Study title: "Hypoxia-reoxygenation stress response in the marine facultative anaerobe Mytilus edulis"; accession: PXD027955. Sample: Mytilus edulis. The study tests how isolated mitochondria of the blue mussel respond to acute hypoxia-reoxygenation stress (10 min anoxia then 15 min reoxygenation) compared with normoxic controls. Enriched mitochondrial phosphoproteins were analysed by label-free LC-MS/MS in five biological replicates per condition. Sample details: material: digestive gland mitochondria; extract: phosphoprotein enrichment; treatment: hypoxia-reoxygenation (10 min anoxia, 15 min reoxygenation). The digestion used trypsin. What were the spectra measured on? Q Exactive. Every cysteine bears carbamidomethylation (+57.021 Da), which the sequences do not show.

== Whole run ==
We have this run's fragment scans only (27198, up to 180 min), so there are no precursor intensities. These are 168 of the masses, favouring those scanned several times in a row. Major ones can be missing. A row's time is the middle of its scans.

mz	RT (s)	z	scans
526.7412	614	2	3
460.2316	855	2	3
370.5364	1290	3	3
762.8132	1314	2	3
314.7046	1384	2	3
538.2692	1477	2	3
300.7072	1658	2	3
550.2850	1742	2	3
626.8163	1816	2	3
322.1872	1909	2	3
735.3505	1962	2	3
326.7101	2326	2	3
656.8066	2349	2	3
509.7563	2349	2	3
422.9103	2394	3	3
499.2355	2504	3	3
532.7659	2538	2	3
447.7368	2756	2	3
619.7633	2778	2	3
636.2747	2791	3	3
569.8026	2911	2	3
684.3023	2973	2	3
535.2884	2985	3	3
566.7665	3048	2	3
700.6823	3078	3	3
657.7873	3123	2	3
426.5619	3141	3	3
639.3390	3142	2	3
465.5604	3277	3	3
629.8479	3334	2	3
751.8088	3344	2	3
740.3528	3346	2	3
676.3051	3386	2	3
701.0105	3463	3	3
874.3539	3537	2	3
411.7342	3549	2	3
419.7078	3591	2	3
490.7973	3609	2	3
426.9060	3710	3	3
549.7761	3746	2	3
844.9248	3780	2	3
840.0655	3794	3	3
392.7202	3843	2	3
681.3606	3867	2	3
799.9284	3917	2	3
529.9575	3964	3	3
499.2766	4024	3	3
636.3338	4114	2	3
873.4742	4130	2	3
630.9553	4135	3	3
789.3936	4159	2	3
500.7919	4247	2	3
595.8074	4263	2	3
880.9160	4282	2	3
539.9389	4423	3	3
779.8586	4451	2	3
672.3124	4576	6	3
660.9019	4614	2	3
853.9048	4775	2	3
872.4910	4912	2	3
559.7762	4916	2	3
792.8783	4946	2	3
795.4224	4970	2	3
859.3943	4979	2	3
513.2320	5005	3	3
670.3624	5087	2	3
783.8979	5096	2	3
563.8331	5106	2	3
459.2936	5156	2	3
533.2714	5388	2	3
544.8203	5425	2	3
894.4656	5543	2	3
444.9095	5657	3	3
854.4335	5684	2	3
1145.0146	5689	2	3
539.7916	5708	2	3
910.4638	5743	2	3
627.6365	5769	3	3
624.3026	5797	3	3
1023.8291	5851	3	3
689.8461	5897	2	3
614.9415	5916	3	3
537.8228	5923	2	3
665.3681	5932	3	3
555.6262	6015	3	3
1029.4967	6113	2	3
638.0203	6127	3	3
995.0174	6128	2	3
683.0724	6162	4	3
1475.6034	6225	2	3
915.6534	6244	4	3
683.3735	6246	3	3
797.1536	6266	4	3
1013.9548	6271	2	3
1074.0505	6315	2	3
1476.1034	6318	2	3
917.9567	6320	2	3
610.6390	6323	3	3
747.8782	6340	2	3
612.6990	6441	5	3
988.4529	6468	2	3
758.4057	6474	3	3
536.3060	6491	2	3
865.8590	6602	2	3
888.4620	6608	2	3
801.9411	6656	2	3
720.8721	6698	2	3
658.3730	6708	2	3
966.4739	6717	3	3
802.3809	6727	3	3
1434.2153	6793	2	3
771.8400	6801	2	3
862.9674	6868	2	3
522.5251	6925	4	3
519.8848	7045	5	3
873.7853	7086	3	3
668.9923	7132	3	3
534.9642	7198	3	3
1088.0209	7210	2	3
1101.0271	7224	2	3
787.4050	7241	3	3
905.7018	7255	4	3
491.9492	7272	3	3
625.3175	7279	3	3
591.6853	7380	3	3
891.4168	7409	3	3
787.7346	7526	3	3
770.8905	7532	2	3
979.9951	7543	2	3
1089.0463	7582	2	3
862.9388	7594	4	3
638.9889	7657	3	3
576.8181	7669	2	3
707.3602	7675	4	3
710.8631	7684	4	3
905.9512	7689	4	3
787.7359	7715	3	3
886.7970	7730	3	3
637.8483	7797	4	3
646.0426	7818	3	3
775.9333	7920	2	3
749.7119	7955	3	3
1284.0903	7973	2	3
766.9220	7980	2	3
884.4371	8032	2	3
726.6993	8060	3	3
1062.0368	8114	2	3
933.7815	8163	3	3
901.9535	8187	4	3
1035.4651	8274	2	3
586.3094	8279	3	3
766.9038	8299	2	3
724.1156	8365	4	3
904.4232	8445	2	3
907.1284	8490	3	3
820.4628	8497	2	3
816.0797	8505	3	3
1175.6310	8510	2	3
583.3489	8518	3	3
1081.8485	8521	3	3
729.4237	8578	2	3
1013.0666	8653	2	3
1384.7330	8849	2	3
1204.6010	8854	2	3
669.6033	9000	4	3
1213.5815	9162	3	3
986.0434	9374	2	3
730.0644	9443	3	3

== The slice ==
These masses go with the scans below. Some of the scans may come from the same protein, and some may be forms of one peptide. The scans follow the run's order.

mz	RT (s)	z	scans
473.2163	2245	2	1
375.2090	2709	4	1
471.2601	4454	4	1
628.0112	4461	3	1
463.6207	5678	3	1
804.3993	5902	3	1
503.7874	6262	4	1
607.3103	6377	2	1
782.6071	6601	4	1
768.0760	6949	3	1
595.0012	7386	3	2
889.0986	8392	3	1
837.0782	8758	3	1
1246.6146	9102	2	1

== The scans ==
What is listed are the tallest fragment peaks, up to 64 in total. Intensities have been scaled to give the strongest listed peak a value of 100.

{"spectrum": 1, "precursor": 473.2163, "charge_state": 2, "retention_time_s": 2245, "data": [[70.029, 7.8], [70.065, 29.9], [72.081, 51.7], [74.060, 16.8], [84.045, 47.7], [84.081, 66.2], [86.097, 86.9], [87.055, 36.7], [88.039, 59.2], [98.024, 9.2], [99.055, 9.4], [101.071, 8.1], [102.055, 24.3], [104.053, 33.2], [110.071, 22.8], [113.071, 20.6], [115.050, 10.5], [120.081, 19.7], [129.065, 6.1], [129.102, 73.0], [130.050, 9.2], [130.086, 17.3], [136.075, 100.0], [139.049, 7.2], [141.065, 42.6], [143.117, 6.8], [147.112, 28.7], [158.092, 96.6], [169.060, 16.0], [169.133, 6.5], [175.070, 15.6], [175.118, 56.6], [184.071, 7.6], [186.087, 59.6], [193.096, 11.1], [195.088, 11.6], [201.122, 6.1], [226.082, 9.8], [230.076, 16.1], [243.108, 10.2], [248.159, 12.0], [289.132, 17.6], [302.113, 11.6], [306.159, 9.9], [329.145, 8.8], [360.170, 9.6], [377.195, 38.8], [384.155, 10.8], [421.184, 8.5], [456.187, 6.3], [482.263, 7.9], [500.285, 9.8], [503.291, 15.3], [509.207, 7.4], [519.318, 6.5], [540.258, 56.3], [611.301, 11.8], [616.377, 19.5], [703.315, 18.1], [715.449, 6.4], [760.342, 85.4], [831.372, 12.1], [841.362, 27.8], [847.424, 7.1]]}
Explained peaks: {"y1": 175.12, "y2": 306.16, "y3": 377.20, "y4": 540.26, "y5": 703.32, "y6": 760.34, "y7": 831.37, "b2": 186.09, "b3": 243.11, "y2-NH3": 289.13, "y3-NH3": 360.17, "b2-NH3": 169.06, "b3-NH3": 226.08, "a1": 87.06, "a2": 158.09, "int AG-CO": 101.07, "int AG": 129.07, "int GYY": 384.16, "imm. M": 104.05, "imm. Y": 136.08}
Candidates, best first:
  NAGYYAMR | 0.99

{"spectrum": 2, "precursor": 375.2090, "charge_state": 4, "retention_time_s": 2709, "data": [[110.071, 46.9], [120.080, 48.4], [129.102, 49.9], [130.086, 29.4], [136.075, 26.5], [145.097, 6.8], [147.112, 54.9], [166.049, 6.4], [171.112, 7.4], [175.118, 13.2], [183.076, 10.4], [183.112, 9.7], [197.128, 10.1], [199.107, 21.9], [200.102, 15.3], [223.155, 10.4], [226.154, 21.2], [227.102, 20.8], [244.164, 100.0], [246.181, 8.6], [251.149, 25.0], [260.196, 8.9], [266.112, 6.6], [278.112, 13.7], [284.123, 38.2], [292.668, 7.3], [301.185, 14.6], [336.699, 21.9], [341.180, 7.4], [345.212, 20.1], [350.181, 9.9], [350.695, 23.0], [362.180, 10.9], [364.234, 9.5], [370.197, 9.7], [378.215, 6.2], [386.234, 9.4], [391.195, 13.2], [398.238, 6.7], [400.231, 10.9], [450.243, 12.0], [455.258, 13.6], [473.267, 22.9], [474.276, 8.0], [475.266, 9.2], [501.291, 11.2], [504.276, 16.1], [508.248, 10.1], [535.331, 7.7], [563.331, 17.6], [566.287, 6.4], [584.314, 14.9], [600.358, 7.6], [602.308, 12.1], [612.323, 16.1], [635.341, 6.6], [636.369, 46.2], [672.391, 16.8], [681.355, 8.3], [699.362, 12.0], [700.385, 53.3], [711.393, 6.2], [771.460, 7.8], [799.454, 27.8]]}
Explained peaks: {"y1": 147.11, "y2": 244.16, "y3": 345.21, "y5": 473.27, "y6": 602.31, "y7": 699.36, "y7++": 350.18, "b2": 200.10, "b4": 450.24, "b5": 563.33, "b6": 700.39, "b6++": 350.70, "b7": 799.45, "b7++": 400.23, "y1-H2O": 129.10, "y1-NH3": 130.09, "y2-H2O": 226.15, "y4-H2O": 398.24, "y5-H2O": 455.26, "y7-H2O": 681.36, "y7-H2O++": 341.18, "y11-H2O++": 584.31, "b2-NH3": 183.08, "b9-H2O++": 504.28, "a5": 535.33, "a6": 672.39, "a7": 771.46, "int TP-CO": 171.11, "int VP": 197.13, "int TP": 199.11, "int LH-CO": 223.16, "int PE": 227.10, "int LH": 251.15, "int PEG-H2O": 266.11, "int PEG": 284.12, "int LHL": 364.23, "int LHLH": 501.29, "imm. H": 110.07}
Candidates, best first:
  AQLHLHVPEGATPK | 0.99

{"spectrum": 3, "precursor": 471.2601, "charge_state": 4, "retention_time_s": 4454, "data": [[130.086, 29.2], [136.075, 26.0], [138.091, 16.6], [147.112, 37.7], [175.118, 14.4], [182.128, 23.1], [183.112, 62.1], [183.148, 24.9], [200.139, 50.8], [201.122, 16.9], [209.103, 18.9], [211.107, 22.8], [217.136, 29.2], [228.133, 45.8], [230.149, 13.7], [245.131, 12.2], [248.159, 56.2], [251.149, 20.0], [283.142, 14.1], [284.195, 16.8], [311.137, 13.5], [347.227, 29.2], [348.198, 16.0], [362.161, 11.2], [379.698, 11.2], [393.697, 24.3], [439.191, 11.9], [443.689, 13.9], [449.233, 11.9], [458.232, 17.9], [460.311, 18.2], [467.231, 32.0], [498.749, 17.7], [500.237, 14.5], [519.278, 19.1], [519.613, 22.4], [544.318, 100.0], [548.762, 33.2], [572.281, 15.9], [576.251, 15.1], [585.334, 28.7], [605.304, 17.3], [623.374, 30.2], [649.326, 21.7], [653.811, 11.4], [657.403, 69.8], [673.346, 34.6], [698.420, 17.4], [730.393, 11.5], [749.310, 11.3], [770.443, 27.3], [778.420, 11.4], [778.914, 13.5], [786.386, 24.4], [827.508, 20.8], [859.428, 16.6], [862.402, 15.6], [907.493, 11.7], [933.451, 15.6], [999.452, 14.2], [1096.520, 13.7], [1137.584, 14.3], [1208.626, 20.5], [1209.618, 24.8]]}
Explained peaks: {"y1": 147.11, "y2": 248.16, "y3": 347.23, "y4": 460.31, "y5": 623.37, "y6": 770.44, "y7": 907.49, "y9": 1137.58, "y10": 1208.63, "y11++": 673.35, "y11+++": 449.23, "y13++": 778.42, "y13+++": 519.28, "b2": 228.13, "y1-NH3": 130.09, "y2-H2O": 230.15, "b2-NH3": 211.11, "a2": 200.14, "int HATE": 439.19, "int PLHATE": 649.33, "imm. Y": 136.08, "y13+++ M+1": 519.61, "y13++ M+1": 778.91}
Candidates, best first:
  VQVPLHATEHFYIVTK | 0.99

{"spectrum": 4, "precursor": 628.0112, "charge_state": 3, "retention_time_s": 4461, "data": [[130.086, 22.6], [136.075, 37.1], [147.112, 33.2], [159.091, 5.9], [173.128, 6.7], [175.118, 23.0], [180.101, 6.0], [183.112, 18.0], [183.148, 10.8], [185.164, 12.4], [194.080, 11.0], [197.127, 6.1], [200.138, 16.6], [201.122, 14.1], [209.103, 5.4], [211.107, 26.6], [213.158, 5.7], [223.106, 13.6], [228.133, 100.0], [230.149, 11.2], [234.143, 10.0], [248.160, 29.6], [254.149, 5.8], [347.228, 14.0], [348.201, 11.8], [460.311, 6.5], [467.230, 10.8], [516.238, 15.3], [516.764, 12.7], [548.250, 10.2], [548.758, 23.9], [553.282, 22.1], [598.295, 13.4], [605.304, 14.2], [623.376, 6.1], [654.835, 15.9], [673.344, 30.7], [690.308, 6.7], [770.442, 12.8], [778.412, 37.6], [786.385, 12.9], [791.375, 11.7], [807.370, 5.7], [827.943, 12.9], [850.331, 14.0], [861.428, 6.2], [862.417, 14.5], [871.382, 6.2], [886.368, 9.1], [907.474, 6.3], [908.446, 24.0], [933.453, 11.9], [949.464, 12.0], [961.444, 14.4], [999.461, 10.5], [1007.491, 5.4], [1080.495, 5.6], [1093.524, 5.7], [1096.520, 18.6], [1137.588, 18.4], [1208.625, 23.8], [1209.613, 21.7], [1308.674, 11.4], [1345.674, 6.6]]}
The same neutral mass as scan 3, at another charge and at about the same time. The peaks in common include scan 3's y3, y4, y5, y6, y9, y10, y11++ and y13++.
Explained peaks: {"y1": 147.11, "y2": 248.16, "y3": 347.23, "y4": 460.31, "y5": 623.38, "y6": 770.44, "y9": 1137.59, "y10": 1208.63, "y11": 1345.67, "y11++": 673.34, "y13++": 778.41, "y14++": 827.94, "b2": 228.13, "y1-NH3": 130.09, "y2-H2O": 230.15, "b2-NH3": 211.11, "a2": 200.14, "int VT-CO": 173.13, "int VT-H2O": 183.11, "int IV-CO": 185.16, "int VP": 197.13, "int VT": 201.12, "int HA": 209.10, "int IV": 213.16, "int PLH": 348.20, "imm. Y": 136.08}
Candidates, best first:
  VQVPLHATEHFYIVTK | 0.99

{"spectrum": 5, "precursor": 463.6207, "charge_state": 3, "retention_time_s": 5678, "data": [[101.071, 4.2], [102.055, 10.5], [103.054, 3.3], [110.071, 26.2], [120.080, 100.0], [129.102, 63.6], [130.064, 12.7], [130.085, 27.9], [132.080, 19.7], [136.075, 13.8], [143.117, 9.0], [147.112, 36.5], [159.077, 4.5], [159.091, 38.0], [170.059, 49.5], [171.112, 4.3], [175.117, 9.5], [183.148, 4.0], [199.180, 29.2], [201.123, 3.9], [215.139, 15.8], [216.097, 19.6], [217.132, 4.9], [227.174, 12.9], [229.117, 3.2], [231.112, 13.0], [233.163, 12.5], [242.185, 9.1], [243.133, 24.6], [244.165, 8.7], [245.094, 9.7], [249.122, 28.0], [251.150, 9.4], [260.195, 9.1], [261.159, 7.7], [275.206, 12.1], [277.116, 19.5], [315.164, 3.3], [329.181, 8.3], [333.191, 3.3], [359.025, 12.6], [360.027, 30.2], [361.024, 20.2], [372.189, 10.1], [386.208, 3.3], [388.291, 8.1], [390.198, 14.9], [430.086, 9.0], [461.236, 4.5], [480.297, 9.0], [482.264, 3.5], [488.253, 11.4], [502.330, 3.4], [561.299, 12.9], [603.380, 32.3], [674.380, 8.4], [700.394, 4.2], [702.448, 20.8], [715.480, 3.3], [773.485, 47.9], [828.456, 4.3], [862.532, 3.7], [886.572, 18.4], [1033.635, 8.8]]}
Explained peaks: {"y1": 147.11, "y2": 275.21, "y3": 388.29, "y5": 603.38, "y6": 702.45, "y7": 773.49, "y8": 886.57, "y9": 1033.64, "b2": 227.17, "y1-H2O": 129.10, "y1-NH3": 130.09, "a2": 199.18, "int VSQ": 315.16, "int SQL": 329.18, "int LEF-H2O": 372.19, "int LEF": 390.20, "int EFIA": 461.24, "imm. Q": 101.07, "imm. E": 102.06, "imm. F": 120.08}
Candidates, best first:
  ILEFIAVSQLKK | 0.99

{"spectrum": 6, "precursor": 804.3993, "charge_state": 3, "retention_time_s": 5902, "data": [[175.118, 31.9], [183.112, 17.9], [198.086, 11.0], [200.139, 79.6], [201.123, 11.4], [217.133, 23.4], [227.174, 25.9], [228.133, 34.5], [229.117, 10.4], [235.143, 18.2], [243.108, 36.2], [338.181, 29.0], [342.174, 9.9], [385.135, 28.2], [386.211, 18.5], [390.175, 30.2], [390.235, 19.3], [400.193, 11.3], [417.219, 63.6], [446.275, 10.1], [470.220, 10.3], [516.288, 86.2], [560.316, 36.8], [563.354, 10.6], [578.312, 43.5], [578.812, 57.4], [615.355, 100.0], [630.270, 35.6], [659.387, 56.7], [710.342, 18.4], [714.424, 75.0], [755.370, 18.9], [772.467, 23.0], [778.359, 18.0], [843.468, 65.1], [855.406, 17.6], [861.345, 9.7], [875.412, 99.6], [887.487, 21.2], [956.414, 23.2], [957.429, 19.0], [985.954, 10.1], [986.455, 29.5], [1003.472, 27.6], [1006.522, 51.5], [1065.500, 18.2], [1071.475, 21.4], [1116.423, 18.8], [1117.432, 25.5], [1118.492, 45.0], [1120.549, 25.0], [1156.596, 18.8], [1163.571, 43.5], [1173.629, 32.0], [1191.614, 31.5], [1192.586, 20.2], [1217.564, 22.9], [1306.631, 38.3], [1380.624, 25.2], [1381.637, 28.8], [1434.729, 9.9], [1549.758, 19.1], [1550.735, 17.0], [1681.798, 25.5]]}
Explained peaks: {"y1": 175.12, "y4": 417.22, "y5": 516.29, "y6": 615.36, "y7": 714.42, "y8": 843.47, "y9": 1006.52, "y11": 1191.61, "y12": 1306.63, "y13": 1434.73, "y14": 1549.76, "b2": 228.13, "b3": 342.17, "y4-NH3": 400.19, "a2": 200.14, "int GGQ": 243.11, "int NQF": 390.18}
Candidates, best first:
  NINQFIMDKDANYEVVVGGQR as its M+1 isotope | 0.98

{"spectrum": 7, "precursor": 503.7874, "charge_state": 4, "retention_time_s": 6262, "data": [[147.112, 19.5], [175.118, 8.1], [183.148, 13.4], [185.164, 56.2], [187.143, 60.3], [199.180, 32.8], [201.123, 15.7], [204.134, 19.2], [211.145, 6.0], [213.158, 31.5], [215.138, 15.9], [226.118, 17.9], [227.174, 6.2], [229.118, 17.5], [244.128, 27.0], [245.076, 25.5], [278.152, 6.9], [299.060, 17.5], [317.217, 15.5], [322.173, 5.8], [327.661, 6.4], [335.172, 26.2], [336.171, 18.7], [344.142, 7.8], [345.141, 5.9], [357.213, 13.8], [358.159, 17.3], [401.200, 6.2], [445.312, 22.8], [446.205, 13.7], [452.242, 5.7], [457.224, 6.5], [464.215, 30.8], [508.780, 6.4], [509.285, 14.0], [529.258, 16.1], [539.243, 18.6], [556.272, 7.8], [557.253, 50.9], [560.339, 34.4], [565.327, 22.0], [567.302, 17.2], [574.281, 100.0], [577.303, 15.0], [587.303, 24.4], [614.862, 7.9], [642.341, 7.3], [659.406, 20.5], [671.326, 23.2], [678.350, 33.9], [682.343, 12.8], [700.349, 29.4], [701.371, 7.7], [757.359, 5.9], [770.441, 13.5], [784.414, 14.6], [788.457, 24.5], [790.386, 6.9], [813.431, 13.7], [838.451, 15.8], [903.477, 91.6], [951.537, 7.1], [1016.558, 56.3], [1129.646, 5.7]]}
Explained peaks: {"y1": 147.11, "y2": 204.13, "y3": 317.22, "y4": 445.31, "y5": 560.34, "y6": 659.41, "y7": 788.46, "y8": 903.48, "y8++": 452.24, "y9": 1016.56, "y9++": 508.78, "y10": 1129.65, "y10++": 565.33, "y11++": 614.86, "b5": 574.28, "b6++": 336.17, "b7": 784.41, "y7-H2O": 770.44, "b5-H2O": 556.27, "b5-NH3": 557.25, "b6-NH3++": 327.66, "int PL-CO": 183.15, "int LV-CO": 185.16, "int LI-CO": 199.18, "int ID-CO": 201.12, "int PL": 211.15, "int LV": 213.16, "int LI": 227.17, "int ID": 229.12, "int DK": 244.13, "int DE": 245.08, "int DEV": 344.14, "int TEN": 345.14, "int DKI": 357.21, "int IDE": 358.16}
Candidates, best first:
  TKTENPLVLIDEVDKIGK | 0.99

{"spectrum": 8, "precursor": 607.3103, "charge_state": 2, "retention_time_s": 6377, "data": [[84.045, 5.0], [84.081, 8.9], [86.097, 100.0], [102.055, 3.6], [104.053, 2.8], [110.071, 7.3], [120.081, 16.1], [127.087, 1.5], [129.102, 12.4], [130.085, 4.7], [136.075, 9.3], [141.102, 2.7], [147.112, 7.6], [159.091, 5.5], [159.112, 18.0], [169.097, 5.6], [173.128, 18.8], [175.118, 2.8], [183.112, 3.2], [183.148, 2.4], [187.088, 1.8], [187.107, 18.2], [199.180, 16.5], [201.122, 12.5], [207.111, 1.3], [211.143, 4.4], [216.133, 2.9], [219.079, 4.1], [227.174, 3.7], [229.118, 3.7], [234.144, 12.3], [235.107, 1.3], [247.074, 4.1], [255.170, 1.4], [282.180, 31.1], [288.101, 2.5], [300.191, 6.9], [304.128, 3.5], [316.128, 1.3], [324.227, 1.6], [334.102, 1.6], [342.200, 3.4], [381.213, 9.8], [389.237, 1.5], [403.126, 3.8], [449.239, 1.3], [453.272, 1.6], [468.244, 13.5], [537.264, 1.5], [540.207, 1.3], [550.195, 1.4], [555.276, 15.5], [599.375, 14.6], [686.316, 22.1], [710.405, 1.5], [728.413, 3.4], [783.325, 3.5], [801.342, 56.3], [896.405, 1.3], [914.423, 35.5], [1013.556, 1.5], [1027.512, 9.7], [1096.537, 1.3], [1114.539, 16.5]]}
Explained peaks: {"y1": 147.11, "y2": 234.14, "y3": 381.21, "y4": 468.24, "y5": 555.28, "y6": 686.32, "y7": 801.34, "y8": 914.42, "y9": 1027.51, "y10": 1114.54, "b2": 187.11, "b3": 300.19, "y1-H2O": 129.10, "y1-NH3": 130.09, "y2-H2O": 216.13, "y5-H2O": 537.26, "y7-H2O": 783.33, "y10-H2O": 1096.54, "b2-H2O": 169.10, "b3-H2O": 282.18, "a2": 159.11, "int SL-CO": 173.13, "int SL-H2O": 183.11, "int LI-CO": 199.18, "int SL": 201.12, "int SF-CO": 207.11, "int MS": 219.08, "int LI": 227.17, "int ID": 229.12, "int SF": 235.11, "int DM": 247.07, "int LID": 342.20, "imm. K-NH3": 84.08, "imm. L/I": 86.10, "imm. M": 104.05, "imm. F": 120.08}
Candidates, best first:
  VSLIDMSSFSK | 0.99

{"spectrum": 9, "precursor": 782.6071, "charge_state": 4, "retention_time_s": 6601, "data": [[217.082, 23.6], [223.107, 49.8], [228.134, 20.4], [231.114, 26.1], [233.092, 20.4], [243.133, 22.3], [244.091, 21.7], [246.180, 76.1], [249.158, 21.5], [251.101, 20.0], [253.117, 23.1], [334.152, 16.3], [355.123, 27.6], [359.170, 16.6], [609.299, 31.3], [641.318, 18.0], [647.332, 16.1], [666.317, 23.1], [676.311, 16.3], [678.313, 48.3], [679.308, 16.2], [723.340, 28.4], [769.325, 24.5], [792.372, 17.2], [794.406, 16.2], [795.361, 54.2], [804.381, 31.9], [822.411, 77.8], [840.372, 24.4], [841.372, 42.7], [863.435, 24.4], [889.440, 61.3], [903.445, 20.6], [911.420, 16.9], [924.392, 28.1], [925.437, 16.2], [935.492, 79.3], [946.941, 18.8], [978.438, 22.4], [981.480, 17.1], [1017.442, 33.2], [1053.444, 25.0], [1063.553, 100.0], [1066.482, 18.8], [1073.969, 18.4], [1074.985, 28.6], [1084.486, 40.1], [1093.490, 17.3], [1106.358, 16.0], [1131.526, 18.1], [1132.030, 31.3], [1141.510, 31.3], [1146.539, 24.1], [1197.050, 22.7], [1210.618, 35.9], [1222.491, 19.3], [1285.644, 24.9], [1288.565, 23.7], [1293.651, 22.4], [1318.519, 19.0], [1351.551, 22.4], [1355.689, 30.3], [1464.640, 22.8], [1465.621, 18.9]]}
Explained peaks: {"y2": 246.18, "y6": 678.31, "y7": 841.37, "y10": 1222.49, "y11": 1351.55, "y12": 1464.64, "y19++": 1131.53, "b2": 251.10, "b8": 978.44, "b18++": 1074.99, "b2-H2O": 233.09, "b11-H2O": 1288.57, "b18-NH3++": 1066.48, "a2": 223.11, "y19++ M+1": 1132.03}
Candidates, best first:
  YSEENLEIEQAKEVLEEDHYGMEDVK as its M+1 isotope | 0.80
  YSEEN[Deamidated]LEIEQAKEVLEEDHYGMEDVK | 0.05
The 1 Da shift has two readings: isotope or deamidation.

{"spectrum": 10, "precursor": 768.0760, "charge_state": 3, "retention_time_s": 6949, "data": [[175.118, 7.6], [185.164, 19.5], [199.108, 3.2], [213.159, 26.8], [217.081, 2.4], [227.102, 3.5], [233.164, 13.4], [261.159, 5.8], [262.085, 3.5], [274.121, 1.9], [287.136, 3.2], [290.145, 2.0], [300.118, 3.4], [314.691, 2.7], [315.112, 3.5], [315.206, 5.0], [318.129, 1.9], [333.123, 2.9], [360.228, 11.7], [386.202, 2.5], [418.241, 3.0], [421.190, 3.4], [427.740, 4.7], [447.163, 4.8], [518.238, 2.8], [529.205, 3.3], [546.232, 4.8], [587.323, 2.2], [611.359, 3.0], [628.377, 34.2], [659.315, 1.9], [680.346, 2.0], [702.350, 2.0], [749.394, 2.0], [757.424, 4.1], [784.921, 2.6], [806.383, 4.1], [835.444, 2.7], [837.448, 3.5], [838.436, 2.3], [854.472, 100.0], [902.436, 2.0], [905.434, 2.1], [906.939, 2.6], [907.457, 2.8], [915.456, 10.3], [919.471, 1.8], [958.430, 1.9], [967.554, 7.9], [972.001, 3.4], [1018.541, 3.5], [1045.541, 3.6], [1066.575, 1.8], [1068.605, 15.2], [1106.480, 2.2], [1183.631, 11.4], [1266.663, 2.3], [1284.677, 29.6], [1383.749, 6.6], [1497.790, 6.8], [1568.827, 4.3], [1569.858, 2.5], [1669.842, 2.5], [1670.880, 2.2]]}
Explained peaks: {"y1": 175.12, "y2": 290.15, "y3": 418.24, "y5": 628.38, "y5++": 314.69, "y6": 757.42, "y7": 854.47, "y7++": 427.74, "y8": 967.55, "y9": 1068.61, "y10": 1183.63, "y11": 1284.68, "y12": 1383.75, "y13": 1497.79, "y13++": 749.39, "y14": 1568.83, "y14++": 784.92, "y15++": 835.44, "y16++": 915.46, "y17++": 972.00, "y18++": 1045.54, "b2": 213.16, "b3": 360.23, "b8": 919.47, "b9": 1018.54, "y7-NH3": 837.45, "y11-H2O": 1266.66, "y16-NH3++": 906.94, "b8-NH3": 902.44, "a2": 185.16, "int PE-CO": 199.11, "int TD": 217.08, "int PE": 227.10, "int LF-CO": 233.16, "int LF": 261.16, "int CT": 262.09, "int IC": 274.12, "int TAN": 287.14, "int TDT-H2O": 300.12, "int CTA-H2O": 315.11, "int TDT": 318.13, "int CTA": 333.12, "int TANV": 386.20, "int FIC": 421.19, "int CTAN": 447.16}
Candidates, best first:
  VLFICTANVTDTIPEPLKDR | 0.99

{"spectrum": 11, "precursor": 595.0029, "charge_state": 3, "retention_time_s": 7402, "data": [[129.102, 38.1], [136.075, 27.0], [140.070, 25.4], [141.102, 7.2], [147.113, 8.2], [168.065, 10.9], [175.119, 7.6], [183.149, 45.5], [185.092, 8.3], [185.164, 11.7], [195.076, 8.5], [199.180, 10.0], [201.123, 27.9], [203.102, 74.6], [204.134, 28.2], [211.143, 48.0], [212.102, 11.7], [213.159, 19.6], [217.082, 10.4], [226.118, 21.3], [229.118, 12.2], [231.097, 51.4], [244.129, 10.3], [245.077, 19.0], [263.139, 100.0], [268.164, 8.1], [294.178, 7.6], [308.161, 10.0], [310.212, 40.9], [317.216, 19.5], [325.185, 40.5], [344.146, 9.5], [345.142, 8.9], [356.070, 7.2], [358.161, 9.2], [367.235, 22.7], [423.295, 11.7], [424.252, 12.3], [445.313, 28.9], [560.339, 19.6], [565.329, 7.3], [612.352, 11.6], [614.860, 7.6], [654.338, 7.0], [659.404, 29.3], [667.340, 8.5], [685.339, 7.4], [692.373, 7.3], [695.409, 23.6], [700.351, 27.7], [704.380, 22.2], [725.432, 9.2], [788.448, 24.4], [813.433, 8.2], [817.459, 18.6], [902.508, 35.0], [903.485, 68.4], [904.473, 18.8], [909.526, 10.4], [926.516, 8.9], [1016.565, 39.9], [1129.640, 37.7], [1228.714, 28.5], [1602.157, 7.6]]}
Against scan 7, the neutral mass is about 229.13 Da lighter. The peaks in common include that scan's y5, y6, y7, y8, y9, y10, y10++ and y11++. Moved by the same mass: that scan's b5 to 345.14 (b3 here).
Explained peaks: {"y1": 147.11, "y2": 204.13, "y3": 317.22, "y4": 445.31, "y5": 560.34, "y6": 659.40, "y7": 788.45, "y8": 903.49, "y9": 1016.57, "y10": 1129.64, "y10++": 565.33, "y11": 1228.71, "y11++": 614.86, "b2": 231.10, "b3": 345.14, "b6": 654.34, "y1-H2O": 129.10, "a2": 203.10, "int PLV": 310.21, "int NPL": 325.19, "int DEV": 344.15, "int IDE": 358.16, "int PLVL": 423.30, "int NPLV": 424.25}
Candidates, best first:
  TENPLVLIDEVDKIGK | 0.90

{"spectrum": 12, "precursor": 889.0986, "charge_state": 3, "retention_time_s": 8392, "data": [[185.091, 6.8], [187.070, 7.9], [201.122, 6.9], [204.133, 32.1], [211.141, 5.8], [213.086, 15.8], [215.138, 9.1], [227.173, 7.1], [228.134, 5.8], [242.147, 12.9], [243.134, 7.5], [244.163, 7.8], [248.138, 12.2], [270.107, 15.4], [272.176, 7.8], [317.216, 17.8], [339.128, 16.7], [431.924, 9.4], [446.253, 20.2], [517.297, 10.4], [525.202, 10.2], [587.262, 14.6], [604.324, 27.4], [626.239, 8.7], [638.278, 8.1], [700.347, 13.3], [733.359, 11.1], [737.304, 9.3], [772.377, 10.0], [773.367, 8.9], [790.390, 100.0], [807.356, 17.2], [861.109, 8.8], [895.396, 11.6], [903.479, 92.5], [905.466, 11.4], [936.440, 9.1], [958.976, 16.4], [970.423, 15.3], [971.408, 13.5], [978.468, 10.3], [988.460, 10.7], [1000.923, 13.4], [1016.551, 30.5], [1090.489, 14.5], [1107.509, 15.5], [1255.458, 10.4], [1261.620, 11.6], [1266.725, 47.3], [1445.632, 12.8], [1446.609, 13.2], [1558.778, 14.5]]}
Explained peaks: {"y2": 204.13, "y3": 317.22, "y4": 446.25, "y5": 517.30, "y6": 604.32, "y7": 733.36, "y8": 790.39, "y9": 903.48, "y10": 1016.55, "y15": 1558.78, "b7": 772.38, "b10": 1107.51, "y8-NH3": 773.37, "b9-H2O": 988.46, "b10-NH3": 1090.49, "b14-H2O": 1445.63, "b14-NH3": 1446.61, "a2": 248.14, "int PD-CO": 185.09, "int GE": 187.07, "int PD": 213.09, "int EI-CO": 215.14, "int IL": 227.17, "int EI": 243.13, "int PDG": 270.11}
Candidates, best first:
  QFVNGPESFTPDGSWILGESAEIGK | 0.90

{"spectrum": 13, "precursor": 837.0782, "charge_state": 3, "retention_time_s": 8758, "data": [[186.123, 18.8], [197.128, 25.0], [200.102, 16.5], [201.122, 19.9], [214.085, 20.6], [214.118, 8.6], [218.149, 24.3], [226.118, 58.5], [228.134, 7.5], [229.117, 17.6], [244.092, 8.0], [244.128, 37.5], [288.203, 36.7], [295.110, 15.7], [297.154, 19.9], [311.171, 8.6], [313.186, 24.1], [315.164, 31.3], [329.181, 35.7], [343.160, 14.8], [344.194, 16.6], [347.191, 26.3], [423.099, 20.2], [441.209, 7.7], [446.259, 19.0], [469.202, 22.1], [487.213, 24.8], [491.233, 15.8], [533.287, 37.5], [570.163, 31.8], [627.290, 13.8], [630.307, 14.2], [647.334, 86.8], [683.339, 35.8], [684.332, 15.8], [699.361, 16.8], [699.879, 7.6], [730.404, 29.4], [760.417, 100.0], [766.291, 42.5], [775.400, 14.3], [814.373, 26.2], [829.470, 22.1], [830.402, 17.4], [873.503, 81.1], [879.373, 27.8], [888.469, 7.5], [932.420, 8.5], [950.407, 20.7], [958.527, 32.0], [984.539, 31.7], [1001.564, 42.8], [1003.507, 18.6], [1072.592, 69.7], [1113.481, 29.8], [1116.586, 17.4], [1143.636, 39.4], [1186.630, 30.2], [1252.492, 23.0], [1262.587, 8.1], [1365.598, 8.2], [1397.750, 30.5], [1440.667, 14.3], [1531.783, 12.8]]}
Explained peaks: {"y2": 218.15, "y3": 347.19, "y4": 446.26, "y5": 533.29, "y6": 647.33, "y7": 760.42, "y8": 873.50, "y9": 1001.56, "y10": 1072.59, "y11": 1143.64, "y14": 1531.78, "b3": 244.13, "b4": 315.16, "b6": 487.21, "b8": 683.34, "b9": 830.40, "b12": 1252.49, "y2-NH3": 201.12, "y3-H2O": 329.18, "y6-NH3": 630.31, "y9-NH3": 984.54, "b3-H2O": 226.12, "b4-H2O": 297.15, "b6-H2O": 469.20, "int PV": 197.13, "int AQ": 200.10, "int LN": 228.13, "int DL": 229.12, "int AGD": 244.09, "int FM[Oxidation]": 295.11, "int AQL": 313.19, "int VAGD": 343.16, "int PVF": 344.19, "int M[Oxidation]CD": 423.10, "int PVFM[Oxidation]": 491.23, "int FM[Oxidation]CD": 570.16, "int PVFM[Oxidation]CD": 766.29}
Candidates, best first:
  GSVAGDPVFM[Oxidation]CDLAAQLLNSVEAK as its M+1 isotope | 0.99

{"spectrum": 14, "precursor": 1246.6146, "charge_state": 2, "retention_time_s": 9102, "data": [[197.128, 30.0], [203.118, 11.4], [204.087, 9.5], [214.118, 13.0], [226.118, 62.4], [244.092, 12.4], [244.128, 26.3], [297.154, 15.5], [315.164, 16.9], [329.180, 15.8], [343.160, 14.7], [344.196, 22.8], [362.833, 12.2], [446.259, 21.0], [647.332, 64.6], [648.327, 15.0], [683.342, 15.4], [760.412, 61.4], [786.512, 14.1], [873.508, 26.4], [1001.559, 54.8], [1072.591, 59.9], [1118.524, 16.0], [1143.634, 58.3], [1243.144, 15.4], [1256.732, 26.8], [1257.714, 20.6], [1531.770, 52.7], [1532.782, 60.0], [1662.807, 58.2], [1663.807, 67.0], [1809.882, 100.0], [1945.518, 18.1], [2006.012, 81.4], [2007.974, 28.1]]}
Explained peaks: {"y4": 446.26, "y6": 647.33, "y7": 760.41, "y8": 873.51, "y9": 1001.56, "y10": 1072.59, "y11": 1143.63, "y12": 1256.73, "y14": 1531.77, "y15": 1662.81, "y16": 1809.88, "y18": 2006.01, "b3": 244.13, "b4": 315.16, "b8": 683.34, "y3-H2O": 329.18, "b3-H2O": 226.12, "b4-H2O": 297.15, "int PV": 197.13, "int AGD": 244.09, "int VAGD": 343.16, "int PVF": 344.20, "y14 M+1": 1532.78, "y15 M+1": 1663.81}
Candidates, best first:
  GSVAGDPVFMCDLAAQLLNSVEAK | 0.99

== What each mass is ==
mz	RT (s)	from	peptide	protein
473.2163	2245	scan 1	NAGYYAMR	PDPR (A0A8S3T426)
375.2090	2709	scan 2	AQLHLHVPEGATPK	Lon protease homolog, mitochondrial (A0A8S3PXH2)
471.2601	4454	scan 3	VQVPLHATEHFYIVTK	PDPR (A0A8S3T426)
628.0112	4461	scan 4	VQVPLHATEHFYIVTK	PDPR (A0A8S3T426)
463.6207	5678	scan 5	ILEFIAVSQLKK	Lon protease homolog, mitochondrial (A0A8S3PXH2)
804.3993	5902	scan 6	NINQFIMDKDANYEVVVGGQR as its M+1 isotope	PDPR (A0A8S3T426)
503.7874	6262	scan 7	TKTENPLVLIDEVDKIGK	Lon protease homolog, mitochondrial (A0A8S3PXH2)
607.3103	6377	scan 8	VSLIDMSSFSK	PDPR (A0A8S3T426)
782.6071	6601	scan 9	YSEENLEIEQAKEVLEEDHYGMEDVK as its M+1 isotope (uncertain)	Lon protease homolog, mitochondrial (A0A8S3PXH2)
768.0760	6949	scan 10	VLFICTANVTDTIPEPLKDR	Lon protease homolog, mitochondrial (A0A8S3PXH2)
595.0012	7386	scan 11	TENPLVLIDEVDKIGK	Lon protease homolog, mitochondrial (A0A8S3PXH2)
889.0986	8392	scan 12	QFVNGPESFTPDGSWILGESAEIGK	PDPR (A0A8S3T426)
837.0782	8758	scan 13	GSVAGDPVFM[Oxidation]CDLAAQLLNSVEAK as its M+1 isotope	Lon protease homolog, mitochondrial (A0A8S3PXH2)
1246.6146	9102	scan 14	GSVAGDPVFMCDLAAQLLNSVEAK	Lon protease homolog, mitochondrial (A0A8S3PXH2)

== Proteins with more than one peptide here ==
- Scans 1, 3, 4, 6, 8 and 12: 5 peptides of PDPR (MEDL_41293, A0A8S3T426). These scans cover residues 177-192, 223-247, 340-350, 374-381 and 500-520 of its 547 residues.
- Scans 2, 5, 7, 9, 10, 11, 13 and 14: 7 peptides of Lon protease homolog, mitochondrial (MEDL_3219, A0A8S3PXH2). These scans cover residues 419-442, 566-591, 594-605, 673-690, 726-745 and 929-942 of its 1042 residues.